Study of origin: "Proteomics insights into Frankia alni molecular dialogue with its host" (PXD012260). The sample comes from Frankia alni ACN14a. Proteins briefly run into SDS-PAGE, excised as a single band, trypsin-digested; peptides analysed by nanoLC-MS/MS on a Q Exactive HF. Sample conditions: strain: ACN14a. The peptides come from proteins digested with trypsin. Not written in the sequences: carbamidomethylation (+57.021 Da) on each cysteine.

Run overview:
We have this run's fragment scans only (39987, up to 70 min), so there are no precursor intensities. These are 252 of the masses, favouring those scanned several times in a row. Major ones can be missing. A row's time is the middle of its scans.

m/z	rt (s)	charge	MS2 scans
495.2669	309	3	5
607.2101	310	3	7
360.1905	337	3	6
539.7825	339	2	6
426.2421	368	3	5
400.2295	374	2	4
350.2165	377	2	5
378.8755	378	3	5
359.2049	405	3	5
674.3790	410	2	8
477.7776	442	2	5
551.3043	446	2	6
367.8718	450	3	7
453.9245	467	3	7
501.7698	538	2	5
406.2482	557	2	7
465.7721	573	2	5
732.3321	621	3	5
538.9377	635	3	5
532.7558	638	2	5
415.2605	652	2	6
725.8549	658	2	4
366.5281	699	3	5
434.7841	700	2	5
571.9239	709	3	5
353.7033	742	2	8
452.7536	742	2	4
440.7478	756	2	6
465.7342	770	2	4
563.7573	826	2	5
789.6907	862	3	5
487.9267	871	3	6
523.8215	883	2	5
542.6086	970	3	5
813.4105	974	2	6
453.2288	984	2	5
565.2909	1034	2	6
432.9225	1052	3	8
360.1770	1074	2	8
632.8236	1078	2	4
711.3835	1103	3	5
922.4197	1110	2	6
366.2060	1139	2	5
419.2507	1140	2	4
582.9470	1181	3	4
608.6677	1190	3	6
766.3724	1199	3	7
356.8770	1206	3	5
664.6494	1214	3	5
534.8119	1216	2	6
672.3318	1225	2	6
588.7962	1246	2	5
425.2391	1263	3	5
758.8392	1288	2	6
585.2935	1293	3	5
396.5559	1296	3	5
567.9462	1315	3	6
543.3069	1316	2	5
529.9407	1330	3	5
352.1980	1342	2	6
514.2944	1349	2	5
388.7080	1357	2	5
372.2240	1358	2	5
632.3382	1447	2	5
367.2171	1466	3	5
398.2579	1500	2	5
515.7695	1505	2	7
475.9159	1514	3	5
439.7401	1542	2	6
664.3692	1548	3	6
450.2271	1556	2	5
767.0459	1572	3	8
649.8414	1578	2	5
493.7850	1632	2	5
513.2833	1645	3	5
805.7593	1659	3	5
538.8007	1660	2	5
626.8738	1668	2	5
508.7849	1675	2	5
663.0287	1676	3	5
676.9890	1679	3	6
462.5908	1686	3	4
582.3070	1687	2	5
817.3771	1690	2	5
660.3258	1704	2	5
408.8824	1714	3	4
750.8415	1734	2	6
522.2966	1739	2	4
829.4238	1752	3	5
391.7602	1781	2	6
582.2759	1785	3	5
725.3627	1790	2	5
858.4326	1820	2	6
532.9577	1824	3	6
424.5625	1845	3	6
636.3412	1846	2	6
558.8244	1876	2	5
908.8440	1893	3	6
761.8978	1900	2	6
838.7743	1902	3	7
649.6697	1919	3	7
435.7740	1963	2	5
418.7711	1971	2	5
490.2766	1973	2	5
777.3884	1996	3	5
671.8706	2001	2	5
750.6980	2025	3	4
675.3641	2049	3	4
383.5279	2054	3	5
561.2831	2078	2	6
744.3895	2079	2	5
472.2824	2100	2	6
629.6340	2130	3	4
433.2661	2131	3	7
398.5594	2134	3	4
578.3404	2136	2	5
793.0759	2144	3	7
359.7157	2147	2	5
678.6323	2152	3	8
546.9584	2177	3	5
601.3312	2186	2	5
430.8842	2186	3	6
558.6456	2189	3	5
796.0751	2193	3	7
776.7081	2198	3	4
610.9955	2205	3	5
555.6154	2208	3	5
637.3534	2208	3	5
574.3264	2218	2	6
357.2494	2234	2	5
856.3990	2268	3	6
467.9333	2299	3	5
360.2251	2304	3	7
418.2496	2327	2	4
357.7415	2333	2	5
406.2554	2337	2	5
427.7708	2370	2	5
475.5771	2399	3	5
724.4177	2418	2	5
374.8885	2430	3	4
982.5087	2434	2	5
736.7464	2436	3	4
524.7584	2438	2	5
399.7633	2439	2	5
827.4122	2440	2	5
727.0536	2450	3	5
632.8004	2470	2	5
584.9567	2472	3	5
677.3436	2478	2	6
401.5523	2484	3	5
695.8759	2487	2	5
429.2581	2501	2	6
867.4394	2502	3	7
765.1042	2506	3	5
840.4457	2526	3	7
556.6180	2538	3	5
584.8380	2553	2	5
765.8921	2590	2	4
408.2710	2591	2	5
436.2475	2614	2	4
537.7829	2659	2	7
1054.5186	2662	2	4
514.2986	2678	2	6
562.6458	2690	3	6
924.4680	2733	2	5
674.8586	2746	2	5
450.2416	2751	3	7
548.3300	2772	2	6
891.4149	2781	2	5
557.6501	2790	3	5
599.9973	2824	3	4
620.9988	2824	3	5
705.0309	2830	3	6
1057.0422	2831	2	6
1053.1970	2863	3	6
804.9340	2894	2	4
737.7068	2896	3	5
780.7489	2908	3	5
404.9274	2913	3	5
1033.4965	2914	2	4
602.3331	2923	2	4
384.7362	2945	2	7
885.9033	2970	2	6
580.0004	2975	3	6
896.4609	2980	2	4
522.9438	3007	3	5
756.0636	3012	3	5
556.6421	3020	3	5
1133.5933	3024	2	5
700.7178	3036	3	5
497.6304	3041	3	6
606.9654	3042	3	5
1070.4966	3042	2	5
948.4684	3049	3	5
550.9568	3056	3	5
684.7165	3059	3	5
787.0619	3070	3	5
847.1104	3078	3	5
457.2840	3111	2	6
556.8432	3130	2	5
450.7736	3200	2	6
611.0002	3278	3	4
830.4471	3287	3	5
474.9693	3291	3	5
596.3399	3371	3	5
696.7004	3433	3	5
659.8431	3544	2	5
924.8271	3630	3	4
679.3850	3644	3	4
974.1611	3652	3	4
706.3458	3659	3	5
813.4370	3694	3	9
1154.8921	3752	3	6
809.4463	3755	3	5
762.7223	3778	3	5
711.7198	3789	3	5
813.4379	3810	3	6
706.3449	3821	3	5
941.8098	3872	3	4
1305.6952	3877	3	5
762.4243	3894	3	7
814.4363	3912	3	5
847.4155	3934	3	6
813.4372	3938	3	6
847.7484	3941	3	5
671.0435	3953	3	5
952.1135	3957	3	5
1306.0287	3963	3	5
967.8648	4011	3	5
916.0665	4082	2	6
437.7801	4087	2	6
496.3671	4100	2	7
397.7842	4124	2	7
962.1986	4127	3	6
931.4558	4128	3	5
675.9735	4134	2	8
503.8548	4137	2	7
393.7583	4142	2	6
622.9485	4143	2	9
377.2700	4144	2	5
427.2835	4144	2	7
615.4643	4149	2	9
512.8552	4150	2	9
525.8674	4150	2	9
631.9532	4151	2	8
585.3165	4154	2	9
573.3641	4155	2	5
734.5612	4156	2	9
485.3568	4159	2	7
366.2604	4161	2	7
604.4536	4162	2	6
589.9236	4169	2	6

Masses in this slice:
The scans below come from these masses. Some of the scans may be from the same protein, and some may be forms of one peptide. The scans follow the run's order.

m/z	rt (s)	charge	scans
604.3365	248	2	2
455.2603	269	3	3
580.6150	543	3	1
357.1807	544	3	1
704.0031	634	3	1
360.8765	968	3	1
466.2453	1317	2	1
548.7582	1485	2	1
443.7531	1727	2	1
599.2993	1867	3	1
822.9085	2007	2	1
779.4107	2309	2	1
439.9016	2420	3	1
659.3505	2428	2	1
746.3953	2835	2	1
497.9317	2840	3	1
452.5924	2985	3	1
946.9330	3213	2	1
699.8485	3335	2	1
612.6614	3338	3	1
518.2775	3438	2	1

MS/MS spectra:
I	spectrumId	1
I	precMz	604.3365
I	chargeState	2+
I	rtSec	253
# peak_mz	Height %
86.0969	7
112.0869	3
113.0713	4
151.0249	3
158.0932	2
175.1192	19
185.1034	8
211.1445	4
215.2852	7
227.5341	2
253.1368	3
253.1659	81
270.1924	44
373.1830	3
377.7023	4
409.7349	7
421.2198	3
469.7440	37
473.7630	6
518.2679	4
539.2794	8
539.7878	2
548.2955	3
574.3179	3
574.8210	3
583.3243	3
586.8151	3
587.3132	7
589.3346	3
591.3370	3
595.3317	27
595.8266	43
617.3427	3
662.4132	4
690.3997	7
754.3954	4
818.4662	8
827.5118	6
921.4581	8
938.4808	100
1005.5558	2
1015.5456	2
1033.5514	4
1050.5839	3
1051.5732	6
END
Shortlist:
- IRPSHVQQSR - firm
Protein: Cell division protein FtsZ (ftsZ, Q0RNN7)
Annotation: 938.4808 y8, 253.1659 b2-NH3, 270.1924 b2, 595.8266 p-NH3(2+), 469.7440 y8(2+), 595.3317 p-H2O(2+), 175.1192 y1, 539.2794 y9-NH3(2+), 921.4581 y8-NH3, 818.4662 b7, 409.7349 b7(2+), 86.0969 imm. L/I, 690.3997 b6, 473.7630 b8(2+), 377.7023 y6(2+), 754.3954 y6, 662.4132 a6, 518.2679 y4, 1033.5514 b9, 591.3370 b5, 421.2198 y7(2+), 617.3427 y5, 373.1830 y3-NH3, 112.0869 imm. R-NH3, 1015.5456 b9-H2O, 1005.5558 a9, 158.0932 y1-NH3

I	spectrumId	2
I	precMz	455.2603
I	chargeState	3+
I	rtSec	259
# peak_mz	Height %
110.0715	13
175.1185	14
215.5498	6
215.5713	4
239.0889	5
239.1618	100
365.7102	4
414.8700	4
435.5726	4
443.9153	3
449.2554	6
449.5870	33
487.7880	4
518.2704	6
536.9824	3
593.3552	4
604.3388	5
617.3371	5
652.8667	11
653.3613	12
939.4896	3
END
Relative to scan 1, this peptide measures about 156.10 Da heavier. Recurring here: that scan's y1, y4 and y5. Moved by the same mass, divided by the ion's charge: scan 1's b7(2+) to 487.7880 (b8(2+) here).
Shortlist:
- RIRPSHVQQSR - firm
Protein: Cell division protein FtsZ (ftsZ, Q0RNN7)
Annotation: 449.5870 p-NH3(3+), 175.1185 y1, 110.0715 imm. H, 449.2554 p-H2O(3+), 518.2704 y4, 617.3371 y5, 604.3388 y10(2+), 593.3552 b5-NH3, 487.7880 b8(2+), 365.7102 b6-NH3(2+)

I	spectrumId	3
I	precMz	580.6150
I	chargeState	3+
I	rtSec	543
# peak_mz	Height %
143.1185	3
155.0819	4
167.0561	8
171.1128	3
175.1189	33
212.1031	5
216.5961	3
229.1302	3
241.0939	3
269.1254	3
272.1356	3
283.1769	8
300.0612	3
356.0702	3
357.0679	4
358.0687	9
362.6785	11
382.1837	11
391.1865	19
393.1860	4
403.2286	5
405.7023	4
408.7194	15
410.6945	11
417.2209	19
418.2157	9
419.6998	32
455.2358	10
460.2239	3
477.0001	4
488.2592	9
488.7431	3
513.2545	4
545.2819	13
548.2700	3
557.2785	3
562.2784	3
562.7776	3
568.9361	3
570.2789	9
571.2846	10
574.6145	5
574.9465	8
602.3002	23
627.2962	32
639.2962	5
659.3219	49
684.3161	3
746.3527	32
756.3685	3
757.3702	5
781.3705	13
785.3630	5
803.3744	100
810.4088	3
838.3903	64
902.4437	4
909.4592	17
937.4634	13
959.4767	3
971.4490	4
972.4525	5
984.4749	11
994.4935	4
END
Shortlist:
- GGGRGGAGGPGGVGSGGGAGANR - firm
Protein: Transcriptional accessory protein (FRAAL0492, Q0RTD4)
Annotation: 803.3744 y10, 838.3903 b12, 659.3219 y8, 175.1189 y1, 627.2962 b9, 746.3527 y9, 419.6998 b12(2+), 602.3002 y7, 417.2209 y4, 391.1865 b11(2+), 937.4634 b13, 781.3705 b11, 545.2819 y6, 362.6785 b10(2+), 410.6945 b12-H2O(2+), 382.1837 b11-H2O(2+), 570.2789 b8, 488.2592 y5, 574.9465 p-NH3(3+), 785.3630 y10-H2O, 574.6145 p-H2O(3+), 212.1031 int. GGP, 902.4437 y11, 513.2545 b7, 994.4935 b14, 393.1860 y10-H2O(2+), 155.0819 int. GP, 272.1356 y2-NH3, 269.1254 int. GGPG, 548.2700 y14-H2O(2+), 557.2785 y14(2+), 959.4767 y12, 460.2239 b13-H2O(2+), 488.7431 b14-H2O(2+)

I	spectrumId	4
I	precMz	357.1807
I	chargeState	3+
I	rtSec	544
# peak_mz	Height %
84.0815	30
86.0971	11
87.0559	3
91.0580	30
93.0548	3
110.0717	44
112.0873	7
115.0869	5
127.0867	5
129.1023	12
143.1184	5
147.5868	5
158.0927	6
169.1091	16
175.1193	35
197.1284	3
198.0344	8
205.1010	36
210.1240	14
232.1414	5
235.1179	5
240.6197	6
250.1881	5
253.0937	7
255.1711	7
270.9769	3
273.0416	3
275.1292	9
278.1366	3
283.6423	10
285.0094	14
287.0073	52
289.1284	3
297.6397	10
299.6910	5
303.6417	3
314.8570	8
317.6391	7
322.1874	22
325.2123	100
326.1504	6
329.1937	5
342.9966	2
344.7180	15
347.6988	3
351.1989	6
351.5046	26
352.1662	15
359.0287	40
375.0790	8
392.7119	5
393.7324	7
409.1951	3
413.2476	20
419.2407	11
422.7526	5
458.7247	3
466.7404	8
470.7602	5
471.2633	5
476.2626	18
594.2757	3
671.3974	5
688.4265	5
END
Shortlist:
- HRDANGPFR - firm
Protein: Transcriptional accessory protein (FRAAL0492, Q0RTD4)
Annotation: 110.0717 imm. H, 205.1010 b3(2+), 175.1193 y1, 351.5046 p-NH3(3+), 322.1874 y2, 476.2626 y4, 210.1240 y3(2+), 419.2407 y3, 297.6397 b5(2+), 466.7404 y8(2+), 112.0873 imm. R-NH3, 317.6391 b6-NH3(2+), 158.0927 y1-NH3, 326.1504 b6(2+), 240.6197 b4(2+), 147.5868 b2(2+), 87.0559 imm. N, 289.1284 b5-NH3(2+), 594.2757 b5, 409.1951 b3

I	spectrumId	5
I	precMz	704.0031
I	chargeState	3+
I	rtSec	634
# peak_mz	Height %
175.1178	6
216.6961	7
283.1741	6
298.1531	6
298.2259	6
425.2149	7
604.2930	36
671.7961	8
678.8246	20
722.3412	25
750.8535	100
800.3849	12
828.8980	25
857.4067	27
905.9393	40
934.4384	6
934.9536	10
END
Shortlist:
- GGAGGPGGVGSGGGAGANRGGGGAGANR - good
Protein: Transcriptional accessory protein (FRAAL0492, Q0RTD4)
Annotation: 750.8535 y19(2+), 905.9393 y23(2+), 857.4067 y22(2+), 828.8980 y21(2+), 722.3412 y18(2+), 678.8246 y17(2+), 800.3849 y20(2+), 175.1178 y1, 934.4384 y24(2+)

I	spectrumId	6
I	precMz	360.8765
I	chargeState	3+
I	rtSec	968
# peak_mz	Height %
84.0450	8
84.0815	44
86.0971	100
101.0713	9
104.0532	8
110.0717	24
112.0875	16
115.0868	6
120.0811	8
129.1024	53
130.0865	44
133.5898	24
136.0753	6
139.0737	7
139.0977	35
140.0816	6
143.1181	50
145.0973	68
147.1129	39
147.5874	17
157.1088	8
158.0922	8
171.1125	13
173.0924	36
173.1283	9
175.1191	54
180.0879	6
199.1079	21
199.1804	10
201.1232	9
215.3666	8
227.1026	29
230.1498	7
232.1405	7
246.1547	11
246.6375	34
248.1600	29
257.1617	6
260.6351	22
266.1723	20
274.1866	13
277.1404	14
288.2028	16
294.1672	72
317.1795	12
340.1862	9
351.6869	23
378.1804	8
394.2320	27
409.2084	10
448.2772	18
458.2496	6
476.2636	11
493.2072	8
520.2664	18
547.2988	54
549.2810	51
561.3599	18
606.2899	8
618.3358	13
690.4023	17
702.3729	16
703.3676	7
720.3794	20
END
Shortlist:
- RHPELSLTK - firm
Protein: Transcriptional accessory protein (FRAAL0492, Q0RTD4)
Annotation: 86.0971 imm. L/I, 294.1672 b2, 129.1024 y1-H2O, 130.0865 y1-NH3, 84.0815 imm. K-NH3, 147.1129 y1, 248.1600 y2, 227.1026 int. PE, 394.2320 y7(2+), 110.0717 imm. H, 351.6869 b6-H2O(2+), 260.6351 b4(2+), 199.1079 int. PE-CO, 266.1723 a2, 720.3794 b6, 520.2664 b4, 448.2772 y4, 561.3599 y5, 147.5874 b2(2+), 690.4023 y6, 702.3729 b6-H2O, 112.0875 imm. R-NH3, 277.1404 b2-NH3, 317.1795 b5(2+), 173.1283 int. LS-CO, 340.1862 int. PEL, 201.1232 int. LS, 84.0450 imm. E-H2O, 230.1498 y2-H2O, 139.0737 b2-NH3(2+)

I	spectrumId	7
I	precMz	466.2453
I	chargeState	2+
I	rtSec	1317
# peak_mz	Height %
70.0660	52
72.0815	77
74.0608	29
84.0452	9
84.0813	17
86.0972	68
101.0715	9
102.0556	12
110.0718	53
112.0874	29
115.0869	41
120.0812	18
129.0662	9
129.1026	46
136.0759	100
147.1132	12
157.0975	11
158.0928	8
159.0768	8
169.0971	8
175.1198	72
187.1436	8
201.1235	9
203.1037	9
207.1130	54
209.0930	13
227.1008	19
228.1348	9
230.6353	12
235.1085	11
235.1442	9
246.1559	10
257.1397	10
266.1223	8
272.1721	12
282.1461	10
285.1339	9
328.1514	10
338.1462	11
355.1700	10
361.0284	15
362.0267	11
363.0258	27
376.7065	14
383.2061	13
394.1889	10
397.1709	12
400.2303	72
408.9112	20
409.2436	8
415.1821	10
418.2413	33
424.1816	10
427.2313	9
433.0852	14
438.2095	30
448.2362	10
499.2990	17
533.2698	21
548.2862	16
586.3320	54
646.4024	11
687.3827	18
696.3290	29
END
Shortlist:
- (+42.01)-TTTSVPQR - firm
Protein: Transcriptional accessory protein (FRAAL0492, Q0RTD4)
Annotation: 72.0815 imm. V, 175.1198 y1, 400.2303 y3, 586.3320 y5, 70.0660 imm. P, 112.0874 imm. R-NH3, 74.0608 imm. T, 227.1008 b2-H2O, 687.3827 y6, 499.2990 y4, 383.2061 y3-NH3, 328.1514 b3-H2O, 415.1821 b4-H2O, 101.0715 imm. Q, 84.0452 imm. Q-NH3, 158.0928 y1-NH3

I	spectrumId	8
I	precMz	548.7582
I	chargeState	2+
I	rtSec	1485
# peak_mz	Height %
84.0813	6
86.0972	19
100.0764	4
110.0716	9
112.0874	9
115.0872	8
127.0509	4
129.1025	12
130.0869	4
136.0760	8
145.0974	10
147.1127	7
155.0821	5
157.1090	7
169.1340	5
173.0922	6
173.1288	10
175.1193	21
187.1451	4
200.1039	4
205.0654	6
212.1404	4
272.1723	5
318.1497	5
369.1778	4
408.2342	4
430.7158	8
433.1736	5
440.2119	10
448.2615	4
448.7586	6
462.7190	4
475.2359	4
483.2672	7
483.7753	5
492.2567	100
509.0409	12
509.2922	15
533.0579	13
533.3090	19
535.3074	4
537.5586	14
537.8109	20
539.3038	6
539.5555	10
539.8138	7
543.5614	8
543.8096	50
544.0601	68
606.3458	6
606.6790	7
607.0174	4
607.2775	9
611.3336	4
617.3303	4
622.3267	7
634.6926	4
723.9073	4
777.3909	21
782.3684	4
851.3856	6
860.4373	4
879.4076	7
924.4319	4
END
Shortlist:
- ATM(+15.99)GLDPGYR - firm
Protein: Transcriptional accessory protein (FRAAL0492, Q0RTD4)
Annotation: 492.2567 y4, 777.3909 y7, 175.1193 y1, 86.0972 imm. L/I, 145.0974 a2, 112.0874 imm. R-NH3, 136.0760 imm. Y, 430.7158 y8-CH4SO(2+), 157.1090 y1-H2O, 173.0922 b2, 433.1736 int. M(+15.99)GLD, 318.1497 int. M(+15.99)GL, 155.0821 b2-H2O, 475.2359 y4-NH3, 462.7190 y8(2+), 924.4319 y8

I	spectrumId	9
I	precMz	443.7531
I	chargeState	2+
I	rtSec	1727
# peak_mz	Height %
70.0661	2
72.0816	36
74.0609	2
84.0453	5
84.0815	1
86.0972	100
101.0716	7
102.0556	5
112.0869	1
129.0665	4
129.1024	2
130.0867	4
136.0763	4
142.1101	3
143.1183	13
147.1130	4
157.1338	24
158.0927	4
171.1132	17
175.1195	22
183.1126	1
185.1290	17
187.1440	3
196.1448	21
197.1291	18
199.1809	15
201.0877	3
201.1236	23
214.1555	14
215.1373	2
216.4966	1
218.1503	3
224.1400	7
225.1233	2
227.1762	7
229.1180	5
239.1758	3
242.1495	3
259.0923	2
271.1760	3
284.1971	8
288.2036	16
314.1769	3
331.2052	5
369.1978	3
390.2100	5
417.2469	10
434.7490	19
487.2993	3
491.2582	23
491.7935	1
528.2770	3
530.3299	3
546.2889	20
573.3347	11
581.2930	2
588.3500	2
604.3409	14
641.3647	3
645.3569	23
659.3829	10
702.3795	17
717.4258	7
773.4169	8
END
Shortlist:
- IAEELGVR - good
- QIVEELR - speculative
More than one peptide fits the precursor and some of the fragments.
Protein: Transcriptional accessory protein (FRAAL0492, Q0RTD4)
Annotation (first sequence): 86.0972 imm. L/I, 72.0816 imm. V, 157.1338 a2, 175.1195 y1, 434.7490 p-H2O(2+), 185.1290 b2, 702.3795 y6, 573.3347 y5, 773.4169 y7, 84.0453 imm. E-H2O, 102.0556 imm. E, 158.0927 y1-NH3, 201.0877 int. AE, 259.0923 int. EE, 112.0869 imm. R-NH3
Further peaks fit a co-eluting peptide: VALITGGTR/2 at m/z 444.27, with 171.1132 b2, 284.1971 b3, 390.2100 y4, 491.2582 y5, 604.3409 y6, 717.4258 y7

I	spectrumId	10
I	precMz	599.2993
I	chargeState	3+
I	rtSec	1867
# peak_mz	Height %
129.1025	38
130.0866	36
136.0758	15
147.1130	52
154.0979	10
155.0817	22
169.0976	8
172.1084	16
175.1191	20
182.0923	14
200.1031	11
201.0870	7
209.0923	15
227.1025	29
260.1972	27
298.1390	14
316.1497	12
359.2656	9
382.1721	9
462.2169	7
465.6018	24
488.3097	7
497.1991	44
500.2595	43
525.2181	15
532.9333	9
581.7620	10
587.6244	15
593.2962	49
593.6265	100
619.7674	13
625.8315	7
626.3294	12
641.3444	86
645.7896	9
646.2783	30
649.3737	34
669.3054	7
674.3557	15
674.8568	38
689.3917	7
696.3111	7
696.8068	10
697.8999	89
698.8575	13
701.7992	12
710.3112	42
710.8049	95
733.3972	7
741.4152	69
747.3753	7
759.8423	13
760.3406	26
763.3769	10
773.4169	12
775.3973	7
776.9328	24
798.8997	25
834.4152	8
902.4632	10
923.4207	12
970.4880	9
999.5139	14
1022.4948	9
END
Shortlist:
- QAAEDHREEIEEVLK - firm
Protein: Cell division protein FtsZ (ftsZ, Q0RNN7)
Annotation: 593.6265 p-NH3(3+), 710.8049 b12-NH3(2+), 641.3444 y10(2+), 147.1130 y1, 593.2962 p-H2O(3+), 497.1991 b5-H2O, 710.3112 b12-H2O(2+), 129.1025 y1-H2O, 130.0866 y1-NH3, 646.2783 b11-NH3(2+), 260.1972 y2, 760.3406 b13-NH3(2+), 798.8997 y13(2+), 172.1084 a2, 525.2181 b9-NH3(2+), 182.0923 b2-H2O, 759.8423 b13-H2O(2+), 698.8575 y11(2+), 200.1031 b2, 581.7620 b10-NH3(2+), 763.3769 y12(2+), 359.2656 y3, 645.7896 b11-H2O(2+), 532.9333 y13(3+), 382.1721 b4-H2O, 834.4152 y14(2+), 201.0870 int. AE, 488.3097 y4

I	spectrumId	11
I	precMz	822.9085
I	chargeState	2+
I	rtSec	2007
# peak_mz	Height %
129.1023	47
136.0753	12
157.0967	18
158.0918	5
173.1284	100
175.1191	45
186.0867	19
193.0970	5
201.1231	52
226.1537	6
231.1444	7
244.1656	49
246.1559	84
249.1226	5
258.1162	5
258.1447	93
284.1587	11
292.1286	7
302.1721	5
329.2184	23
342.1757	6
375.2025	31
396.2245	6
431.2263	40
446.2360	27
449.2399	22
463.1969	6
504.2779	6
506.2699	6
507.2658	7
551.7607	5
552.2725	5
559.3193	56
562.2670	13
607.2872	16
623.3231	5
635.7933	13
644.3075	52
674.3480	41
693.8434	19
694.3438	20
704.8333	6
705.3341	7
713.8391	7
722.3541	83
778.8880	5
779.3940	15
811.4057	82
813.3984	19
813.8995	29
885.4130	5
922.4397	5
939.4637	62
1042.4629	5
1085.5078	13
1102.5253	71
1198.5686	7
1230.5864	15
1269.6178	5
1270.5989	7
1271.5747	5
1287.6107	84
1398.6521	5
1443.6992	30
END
Shortlist:
- SIGVGQYQHDLAEAR picked at isotope +1 - firm
Protein: Transcriptional accessory protein (FRAAL0492, Q0RTD4)
Annotation: 173.1284 a2, 258.1447 b3, 1287.6107 y11, 246.1559 y2, 722.3541 y13(2+), 811.4057 y7, 1102.5253 y9, 939.4637 y8, 559.3193 y5, 644.3075 y11(2+), 201.1231 b2, 129.1023 int. GV-CO, 175.1191 y1, 674.3480 y6, 375.2025 y3, 1443.6992 y13, 813.8995 p-NH3(2+), 446.2360 y4, 694.3438 y12(2+) iso1, 186.0867 int. GQ, 693.8434 y12(2+), 813.3984 p-H2O(2+), 157.0967 int. GV, 607.2872 y10-NH3(2+), 779.3940 y14(2+) iso1, 1230.5864 y10, 635.7933 y11-NH3(2+), 1085.5078 b10, 136.0753 imm. Y, 292.1286 int. QY, 713.8391 y13-NH3(2+), 396.2245 b5-H2O, 342.1757 int. GVGQ, 551.7607 y9(2+), 1269.6178 b12, 1398.6521 b13, 922.4397 y8-NH3, 158.0918 y1-NH3, 778.8880 y14(2+)

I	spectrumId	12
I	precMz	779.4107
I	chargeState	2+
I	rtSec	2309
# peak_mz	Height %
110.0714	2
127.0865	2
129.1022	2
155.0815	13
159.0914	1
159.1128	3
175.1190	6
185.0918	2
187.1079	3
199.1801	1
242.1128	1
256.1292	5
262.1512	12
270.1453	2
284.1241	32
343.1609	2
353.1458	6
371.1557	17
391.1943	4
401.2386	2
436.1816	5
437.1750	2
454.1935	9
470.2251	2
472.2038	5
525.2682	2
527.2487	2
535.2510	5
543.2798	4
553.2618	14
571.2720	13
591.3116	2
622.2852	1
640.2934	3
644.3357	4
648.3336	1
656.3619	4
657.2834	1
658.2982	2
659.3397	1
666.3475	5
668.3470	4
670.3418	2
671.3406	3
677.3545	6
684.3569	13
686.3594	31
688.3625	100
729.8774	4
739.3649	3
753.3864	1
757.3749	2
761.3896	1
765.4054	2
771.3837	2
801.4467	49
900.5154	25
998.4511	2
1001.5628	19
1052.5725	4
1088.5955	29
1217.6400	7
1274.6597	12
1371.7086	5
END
Shortlist:
- VSPGESTVIPTVESR - firm
Protein: Cell division protein FtsZ (ftsZ, Q0RNN7)
Annotation: 688.3625 y6, 801.4467 y7, 284.1241 int. PGE, 686.3594 y13(2+), 1088.5955 y10, 900.5154 y8, 1001.5628 y9, 371.1557 int. SPGE, 155.0815 int. PG, 571.2720 int. PGESTV, 1274.6597 y12, 262.1512 y2, 1217.6400 y11, 677.3545 y13-H2O(2+), 175.1190 y1, 1371.7086 y13, 472.2038 int. PGEST, 391.1943 y3, 729.8774 y14(2+), 671.3406 y6-NH3, 187.1079 b2, 159.1128 a2, 640.2934 b7-H2O, 739.3649 b8-H2O, 591.3116 y5, 757.3749 b8, 127.0865 int. PG-CO, 658.2982 b7, 470.2251 b5, 401.2386 int. STVI, 185.0918 int. SP, 242.1128 int. SPG

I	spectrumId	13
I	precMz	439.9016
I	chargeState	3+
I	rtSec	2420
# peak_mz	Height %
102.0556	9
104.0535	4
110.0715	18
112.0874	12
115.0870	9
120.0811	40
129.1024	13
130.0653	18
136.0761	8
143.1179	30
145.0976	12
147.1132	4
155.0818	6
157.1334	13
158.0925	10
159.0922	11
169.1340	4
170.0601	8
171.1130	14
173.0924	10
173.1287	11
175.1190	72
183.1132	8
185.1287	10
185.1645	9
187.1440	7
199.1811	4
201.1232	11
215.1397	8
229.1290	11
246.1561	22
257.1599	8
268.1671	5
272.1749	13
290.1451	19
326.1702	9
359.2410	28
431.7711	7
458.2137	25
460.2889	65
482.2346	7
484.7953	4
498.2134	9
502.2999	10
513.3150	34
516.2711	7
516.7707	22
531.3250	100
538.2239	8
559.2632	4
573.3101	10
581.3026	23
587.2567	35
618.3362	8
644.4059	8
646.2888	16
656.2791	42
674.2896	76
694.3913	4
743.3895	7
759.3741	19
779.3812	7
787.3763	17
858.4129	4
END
Shortlist:
- RWDESIATLAR - firm
Protein: Transcriptional accessory protein (FRAAL0492, Q0RTD4)
Annotation: 531.3250 y5, 674.2896 b5, 175.1190 y1, 460.2889 y4, 656.2791 b5-H2O, 587.2567 b4, 513.3150 y5-H2O, 359.2410 y3, 458.2137 b3, 581.3026 y10(2+), 246.1561 y2, 759.3741 a6, 787.3763 b6, 157.1334 int. IA-CO, 112.0874 imm. R-NH3, 145.0976 int. AT-CO, 173.1287 int. SI-CO, 201.1232 int. SI, 229.1290 y2-NH3, 159.0922 imm. W, 158.0925 y1-NH3, 185.1287 int. IA, 173.0924 int. AT, 102.0556 imm. E, 215.1397 int. TL, 183.1132 int. SI-H2O, 644.4059 y6, 257.1599 y5-H2O(2+), 187.1440 int. TL-CO, 155.0818 int. AT-H2O, 858.4129 b7, 559.2632 a4

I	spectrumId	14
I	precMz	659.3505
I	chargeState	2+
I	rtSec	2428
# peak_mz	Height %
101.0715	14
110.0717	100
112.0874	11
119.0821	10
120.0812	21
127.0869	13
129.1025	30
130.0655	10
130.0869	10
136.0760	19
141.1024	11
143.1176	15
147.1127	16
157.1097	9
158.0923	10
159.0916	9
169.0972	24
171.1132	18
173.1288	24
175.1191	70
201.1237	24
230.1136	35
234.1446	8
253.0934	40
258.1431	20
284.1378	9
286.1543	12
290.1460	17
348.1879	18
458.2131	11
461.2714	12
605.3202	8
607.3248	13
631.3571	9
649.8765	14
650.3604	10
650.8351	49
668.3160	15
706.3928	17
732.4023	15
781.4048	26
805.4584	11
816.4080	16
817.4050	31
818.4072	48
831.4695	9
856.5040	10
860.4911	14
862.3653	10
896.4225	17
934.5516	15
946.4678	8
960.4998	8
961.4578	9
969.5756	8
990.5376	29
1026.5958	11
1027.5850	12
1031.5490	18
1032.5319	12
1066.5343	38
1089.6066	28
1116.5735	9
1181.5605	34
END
Shortlist:
- RWDESIATLAR - tentative
- VWAEVTSVAQAR picked at isotope +1 - speculative
More than one peptide fits the precursor and some of the fragments.
Protein: Transcriptional accessory protein (FRAAL0492, Q0RTD4), if the peptide is right
Annotation (first sequence): 175.1191 y1, 650.8351 p-NH3(2+), 860.4911 y8, 458.2131 b3, 112.0874 imm. R-NH3, 158.0923 y1-NH3, 157.1097 y1-H2O, 159.0916 imm. W

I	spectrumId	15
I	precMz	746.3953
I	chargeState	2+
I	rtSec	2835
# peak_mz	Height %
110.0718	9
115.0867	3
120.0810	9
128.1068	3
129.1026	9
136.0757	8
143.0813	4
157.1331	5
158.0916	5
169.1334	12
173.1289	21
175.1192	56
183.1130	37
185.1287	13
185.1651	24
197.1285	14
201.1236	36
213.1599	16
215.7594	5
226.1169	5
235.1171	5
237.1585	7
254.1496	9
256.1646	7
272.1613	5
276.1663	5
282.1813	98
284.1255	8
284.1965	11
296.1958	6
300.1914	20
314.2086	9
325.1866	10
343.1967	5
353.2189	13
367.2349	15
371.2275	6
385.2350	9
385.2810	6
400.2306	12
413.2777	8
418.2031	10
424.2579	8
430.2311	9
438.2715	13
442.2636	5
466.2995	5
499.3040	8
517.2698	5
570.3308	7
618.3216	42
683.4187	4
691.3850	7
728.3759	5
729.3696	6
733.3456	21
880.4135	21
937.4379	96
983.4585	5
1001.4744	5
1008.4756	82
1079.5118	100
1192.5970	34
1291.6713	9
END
Shortlist:
- VTVIAAGFDTVQDR - firm
Protein: Cell division protein FtsZ (ftsZ, Q0RNN7)
Annotation: 1079.5118 y10, 282.1813 b3-H2O, 937.4379 y8, 1008.4756 y9, 175.1192 y1, 618.3216 y5, 183.1130 b2-H2O, 201.1236 b2, 1192.5970 y11, 185.1651 int. VI-CO, 733.3456 y6, 173.1289 a2, 880.4135 y7, 300.1914 b3, 213.1599 int. VI, 185.1287 int. IA, 284.1965 int. VIA, 418.2031 y3, 1291.6713 y12, 314.2086 int. TVI, 120.0810 imm. F, 413.2777 b4, 256.1646 int. IAA, 385.2810 a4, 296.1958 int. TVI-H2O, 517.2698 y4, 158.0916 y1-NH3, 466.2995 b5-H2O, 157.1331 int. IA-CO, 143.0813 int. AA, 115.0867 int. AA-CO

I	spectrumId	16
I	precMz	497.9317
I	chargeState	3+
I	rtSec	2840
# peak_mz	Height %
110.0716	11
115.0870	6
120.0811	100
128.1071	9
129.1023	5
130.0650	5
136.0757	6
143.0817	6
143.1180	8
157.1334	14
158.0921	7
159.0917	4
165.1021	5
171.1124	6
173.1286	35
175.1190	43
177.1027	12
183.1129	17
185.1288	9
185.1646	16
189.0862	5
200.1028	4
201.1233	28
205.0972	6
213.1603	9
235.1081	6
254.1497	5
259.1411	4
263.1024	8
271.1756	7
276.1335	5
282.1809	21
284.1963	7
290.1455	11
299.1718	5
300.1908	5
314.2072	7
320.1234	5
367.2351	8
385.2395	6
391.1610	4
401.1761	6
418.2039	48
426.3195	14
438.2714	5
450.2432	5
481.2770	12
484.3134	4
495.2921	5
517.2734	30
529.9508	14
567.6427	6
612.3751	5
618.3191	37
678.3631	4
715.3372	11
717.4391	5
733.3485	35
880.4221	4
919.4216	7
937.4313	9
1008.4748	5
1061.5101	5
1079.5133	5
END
Same neutral mass as scan 15, at another charge and at about the same time. Recurring here: that scan's y3, y4, y5, y6, y7, y8, y9 and y10.
Shortlist:
- VTVIAAGFDTVQDR - firm
Protein: Cell division protein FtsZ (ftsZ, Q0RNN7)
Annotation: 120.0811 imm. F, 418.2039 y3, 175.1190 y1, 618.3191 y5, 173.1286 a2, 733.3485 y6, 517.2734 y4, 201.1233 b2, 282.1809 b3-H2O, 183.1129 b2-H2O, 185.1646 int. VI-CO, 157.1334 int. IA-CO, 177.1027 int. GF-CO, 715.3372 y6-H2O, 290.1455 y2, 185.1288 int. IA, 213.1603 int. VI, 937.4313 y8, 263.1024 int. FD, 919.4216 y8-H2O, 314.2072 int. TVI, 284.1963 int. VIA, 158.0921 y1-NH3, 401.1761 y3-NH3, 205.0972 int. GF, 235.1081 int. FD-CO, 143.0817 int. AA, 115.0870 int. AA-CO, 300.1908 b3, 1061.5101 y10-H2O, 1008.4748 y9, 320.1234 int. GFD, 276.1335 int. AGF, 612.3751 b7, 1079.5133 y10, 391.1610 int. AGFD, 200.1028 int. AAG, 880.4221 y7, 259.1411 y4(2+), 484.3134 b5

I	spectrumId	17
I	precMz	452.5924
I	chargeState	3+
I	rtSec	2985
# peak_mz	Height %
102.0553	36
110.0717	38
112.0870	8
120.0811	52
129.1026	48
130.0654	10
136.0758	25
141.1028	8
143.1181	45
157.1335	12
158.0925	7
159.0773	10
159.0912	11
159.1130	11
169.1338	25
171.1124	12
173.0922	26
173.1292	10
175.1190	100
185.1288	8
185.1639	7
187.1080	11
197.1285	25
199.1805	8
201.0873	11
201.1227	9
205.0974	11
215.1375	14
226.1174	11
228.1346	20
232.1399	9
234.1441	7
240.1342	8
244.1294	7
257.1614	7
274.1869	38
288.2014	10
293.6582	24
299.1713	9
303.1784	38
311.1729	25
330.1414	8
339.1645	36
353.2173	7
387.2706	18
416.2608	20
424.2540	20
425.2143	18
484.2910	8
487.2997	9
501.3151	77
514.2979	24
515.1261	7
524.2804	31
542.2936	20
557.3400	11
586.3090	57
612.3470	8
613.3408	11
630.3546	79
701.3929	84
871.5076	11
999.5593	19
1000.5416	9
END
Shortlist:
- VSGIGAGLAENLVR - firm
Protein: Transcriptional accessory protein (FRAAL0492, Q0RTD4)
Annotation: 175.1190 y1, 701.3929 y6, 630.3546 y5, 501.3151 y4, 274.1869 y2, 102.0553 imm. E, 524.2804 b7-H2O, 514.2979 a7, 542.2936 b7, 228.1346 int. GIG, 999.5593 y10, 387.2706 y3, 871.5076 y8, 226.1174 b3-H2O, 187.1080 b2, 159.1130 a2, 299.1713 int. GIGA, 484.2910 y4-NH3, 612.3470 y5-H2O, 112.0870 imm. R-NH3, 244.1294 b3, 158.0925 y1-NH3, 257.1614 y2-NH3

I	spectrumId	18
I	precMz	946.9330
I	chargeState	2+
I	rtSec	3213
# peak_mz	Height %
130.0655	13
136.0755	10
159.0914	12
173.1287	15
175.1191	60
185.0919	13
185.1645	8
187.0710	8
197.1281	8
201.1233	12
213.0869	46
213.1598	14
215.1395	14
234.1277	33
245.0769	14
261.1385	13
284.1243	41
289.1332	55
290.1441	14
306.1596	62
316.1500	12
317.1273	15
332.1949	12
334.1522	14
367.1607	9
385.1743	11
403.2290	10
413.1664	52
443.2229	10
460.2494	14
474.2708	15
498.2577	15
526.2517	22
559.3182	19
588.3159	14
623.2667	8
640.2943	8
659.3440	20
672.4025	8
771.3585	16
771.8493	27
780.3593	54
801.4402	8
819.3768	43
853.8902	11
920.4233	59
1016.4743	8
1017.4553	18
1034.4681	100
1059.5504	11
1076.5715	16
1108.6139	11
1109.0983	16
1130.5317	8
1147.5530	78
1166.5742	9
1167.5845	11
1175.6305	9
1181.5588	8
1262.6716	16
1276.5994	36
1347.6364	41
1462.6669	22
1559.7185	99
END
Shortlist:
- WFPDAELNTCANALDR - firm
Protein: Acetyl-CoA synthetase of the propionate catabolism operon with firefly luciferase-like ATPase domain (prpE, Q0RTP1)
Annotation: 1034.4681 y9, 1559.7185 y14, 1147.5530 y10, 306.1596 a2, 175.1191 y1, 920.4233 y8, 780.3593 y14(2+), 413.1664 int. PDAE, 213.0869 int. PD, 819.3768 y7, 284.1243 int. PDA, 1347.6364 y12, 1276.5994 y11, 771.8493 y14-NH3(2+), 526.2517 int. PDAEL, 1462.6669 y13, 659.3440 y6, 1017.4553 y9-NH3, 771.3585 y14-H2O(2+), 474.2708 y4, 334.1522 b2, 588.3159 y5, 290.1441 y2, 185.0919 int. PD-CO, 159.0914 imm. W, 316.1500 b2-H2O, 853.8902 y15(2+), 403.2290 y3, 1016.4743 y9-H2O, 1130.5317 y10-NH3, 640.2943 int. PDAELN, 187.0710 int. DA

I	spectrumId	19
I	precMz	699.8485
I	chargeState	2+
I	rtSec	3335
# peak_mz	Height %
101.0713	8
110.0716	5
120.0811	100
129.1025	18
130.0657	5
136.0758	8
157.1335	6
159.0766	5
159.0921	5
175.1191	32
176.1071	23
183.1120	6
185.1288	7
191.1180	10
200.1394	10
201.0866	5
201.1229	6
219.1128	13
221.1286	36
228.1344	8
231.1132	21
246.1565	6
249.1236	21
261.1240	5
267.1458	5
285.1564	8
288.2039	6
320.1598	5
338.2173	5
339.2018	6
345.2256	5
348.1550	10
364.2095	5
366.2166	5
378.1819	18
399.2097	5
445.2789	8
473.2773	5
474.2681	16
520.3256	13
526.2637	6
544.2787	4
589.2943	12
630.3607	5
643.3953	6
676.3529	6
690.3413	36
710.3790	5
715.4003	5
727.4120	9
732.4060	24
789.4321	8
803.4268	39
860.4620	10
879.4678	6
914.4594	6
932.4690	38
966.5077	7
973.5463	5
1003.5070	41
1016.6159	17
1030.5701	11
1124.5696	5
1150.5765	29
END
Shortlist:
- FTFAELTDEVAR - firm
Protein: Acetyl-CoA synthetase of the propionate catabolism operon with firefly luciferase-like ATPase domain (prpE, Q0RTP1)
Annotation: 120.0811 imm. F, 1003.5070 y9, 803.4268 y7, 932.4690 y8, 690.3413 y6, 221.1286 a2, 175.1191 y1, 1150.5765 y10, 231.1132 b2-H2O, 249.1236 b2, 378.1819 b3-H2O, 474.2681 y4, 219.1128 int. FA, 589.2943 y5, 191.1180 int. FA-CO, 348.1550 int. FAE, 914.4594 y8-H2O, 246.1565 y2, 345.2256 y3, 320.1598 int. TFA, 201.0866 int. AE
Further peaks fit a co-eluting peptide: QSGATVLASASGTSFPDVFVR/3 at m/z 699.69, with 520.3256 y4, 732.4060 y6, 879.4678 y7, 966.5077 y8, 1124.5696 y10

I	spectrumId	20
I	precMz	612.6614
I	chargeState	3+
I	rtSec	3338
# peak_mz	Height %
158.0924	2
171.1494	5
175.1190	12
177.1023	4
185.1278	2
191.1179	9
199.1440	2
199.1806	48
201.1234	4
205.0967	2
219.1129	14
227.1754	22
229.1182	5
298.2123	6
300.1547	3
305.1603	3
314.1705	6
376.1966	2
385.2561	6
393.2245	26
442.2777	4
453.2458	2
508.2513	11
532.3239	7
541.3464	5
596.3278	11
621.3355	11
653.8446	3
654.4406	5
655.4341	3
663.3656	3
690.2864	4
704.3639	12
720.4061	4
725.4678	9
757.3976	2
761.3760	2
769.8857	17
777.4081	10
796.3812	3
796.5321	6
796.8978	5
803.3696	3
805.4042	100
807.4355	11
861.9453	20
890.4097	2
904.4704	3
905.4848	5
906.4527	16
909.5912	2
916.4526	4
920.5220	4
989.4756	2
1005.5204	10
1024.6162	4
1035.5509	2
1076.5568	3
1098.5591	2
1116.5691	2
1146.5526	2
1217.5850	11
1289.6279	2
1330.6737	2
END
Shortlist:
- LLAMTDRDISVLDAFR - firm
Protein: Cell division protein FtsZ (ftsZ, Q0RNN7)
Annotation: 805.4042 y14(2+), 199.1806 a2, 393.2245 y3, 227.1754 b2, 861.9453 y15(2+), 769.8857 y13(2+), 219.1129 int. AF, 175.1190 y1, 704.3639 y12(2+), 596.3278 y10(2+), 621.3355 y5, 807.4355 y7, 508.2513 y4, 191.1179 int. AF-CO, 298.2123 b3, 796.8978 y14-NH3(2+), 229.1182 int. DI, 920.5220 y8, 916.4526 b8, 720.4061 y6, 201.1234 int. IS, 300.1547 int. LDA, 305.1603 y2-NH3, 653.8446 y11(2+), 1035.5509 y9, 1098.5591 b10-H2O, 158.0924 y1-NH3, 1116.5691 b10, 761.3760 y13-NH3(2+), 376.1966 y3-NH3, 185.1278 int. LA
Further peaks fit a co-eluting peptide: VVDLAAIVPAVR/2 at m/z 611.88, with 199.1440 b2, 314.1705 b3, 442.2777 y4, 541.3464 y5, 725.4678 y7, 909.5912 y9, 1024.6162 y10

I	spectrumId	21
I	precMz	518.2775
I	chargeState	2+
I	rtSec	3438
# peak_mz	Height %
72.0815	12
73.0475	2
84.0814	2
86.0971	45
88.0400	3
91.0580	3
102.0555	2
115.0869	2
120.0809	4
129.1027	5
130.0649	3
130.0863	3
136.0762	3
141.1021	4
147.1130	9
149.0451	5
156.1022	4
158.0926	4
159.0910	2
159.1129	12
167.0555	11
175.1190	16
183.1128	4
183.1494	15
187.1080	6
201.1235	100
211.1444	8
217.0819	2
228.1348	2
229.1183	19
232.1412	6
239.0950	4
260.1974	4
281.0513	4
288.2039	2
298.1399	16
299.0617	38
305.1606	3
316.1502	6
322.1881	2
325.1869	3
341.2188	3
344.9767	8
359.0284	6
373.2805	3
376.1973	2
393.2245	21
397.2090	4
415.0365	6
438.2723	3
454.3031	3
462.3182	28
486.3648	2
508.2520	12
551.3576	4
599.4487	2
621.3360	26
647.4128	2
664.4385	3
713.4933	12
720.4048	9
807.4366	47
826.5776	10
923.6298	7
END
Against scan 20, the neutral mass is about 800.42 Da lighter. Shared peaks include scan 20's y1, y3, y4, y5, y6 and y7. Moved by the same mass: that scan's b10 to 316.1502 (b3 here).
Shortlist:
- DISVLDAFR - firm
Protein: Cell division protein FtsZ (ftsZ, Q0RNN7)
Annotation: 201.1235 a2, 807.4366 y7, 86.0971 imm. L/I, 621.3360 y5, 393.2245 y3, 229.1183 b2, 175.1190 y1, 298.1399 b3-H2O, 72.0815 imm. V, 159.1129 int. SV-CO, 508.2520 y4, 720.4048 y6, 187.1080 int. SV, 316.1502 b3, 120.0809 imm. F, 397.2090 b4-H2O, 158.0926 y1-NH3, 305.1606 y2-NH3, 88.0400 a1, 322.1881 y2, 376.1973 y3-NH3
Further peaks fit a co-eluting peptide: IPLNLLLLK/2 at m/z 518.86, with 147.1130 y1, 211.1444 b2, 260.1974 y2, 373.2805 y3, 438.2723 b4, 486.3648 y4, 551.3576 b5, 599.4487 y5, 664.4385 b6, 713.4933 y6, 826.5776 y7, 923.6298 y8

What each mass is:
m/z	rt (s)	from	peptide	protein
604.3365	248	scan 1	IRPSHVQQSR	ftsZ
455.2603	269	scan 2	RIRPSHVQQSR	ftsZ
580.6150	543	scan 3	GGGRGGAGGPGGVGSGGGAGANR	Transcriptional accessory protein (Q0RTD4)
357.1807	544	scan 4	HRDANGPFR	Transcriptional accessory protein (Q0RTD4)
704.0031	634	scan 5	GGAGGPGGVGSGGGAGANRGGGGAGANR	Transcriptional accessory protein (Q0RTD4)
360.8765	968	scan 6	RHPELSLTK	Transcriptional accessory protein (Q0RTD4)
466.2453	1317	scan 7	(+42.01)-TTTSVPQR	Transcriptional accessory protein (Q0RTD4)
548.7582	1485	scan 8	ATM(+15.99)GLDPGYR	Transcriptional accessory protein (Q0RTD4)
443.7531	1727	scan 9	IAEELGVR	Transcriptional accessory protein (Q0RTD4)
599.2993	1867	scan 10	QAAEDHREEIEEVLK	ftsZ
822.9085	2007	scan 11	SIGVGQYQHDLAEAR picked at isotope +1	Transcriptional accessory protein (Q0RTD4)
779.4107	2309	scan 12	VSPGESTVIPTVESR	ftsZ
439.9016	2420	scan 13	RWDESIATLAR	Transcriptional accessory protein (Q0RTD4)
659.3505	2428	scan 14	RWDESIATLAR (uncertain)	Transcriptional accessory protein (Q0RTD4), if the peptide is right
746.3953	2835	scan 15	VTVIAAGFDTVQDR	ftsZ
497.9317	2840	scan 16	VTVIAAGFDTVQDR	ftsZ
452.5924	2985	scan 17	VSGIGAGLAENLVR	Transcriptional accessory protein (Q0RTD4)
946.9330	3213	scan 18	WFPDAELNTCANALDR	prpE
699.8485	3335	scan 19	FTFAELTDEVAR	prpE
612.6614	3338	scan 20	LLAMTDRDISVLDAFR	ftsZ
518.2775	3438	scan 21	DISVLDAFR	ftsZ

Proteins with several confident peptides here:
- Scans 1, 2, 10, 12, 15, 16, 20 and 21: 7 peptides of Cell division protein FtsZ (ftsZ, Q0RNN7). These scans cover residues 117-131, 206-221, 345-369 and 472-486 of its 544 residues.
- Scans 3, 4, 5, 6, 7, 8, 9, 11, 13 and 17: 10 peptides of Transcriptional accessory protein (FRAAL0492, Q0RTD4). These scans cover residues 2-9, 15-22, 337-346, 374-384, 415-423, 475-489, 520-542 and 822-853 of its 895 residues. Scan 14 may belong here too.
- Scans 18 and 19: 2 peptides of Acetyl-CoA synthetase of the propionate catabolism operon with firefly luciferase-like ATPase domain (prpE, Q0RTP1). These scans cover residues 72-87 and 112-123 of its 653 residues.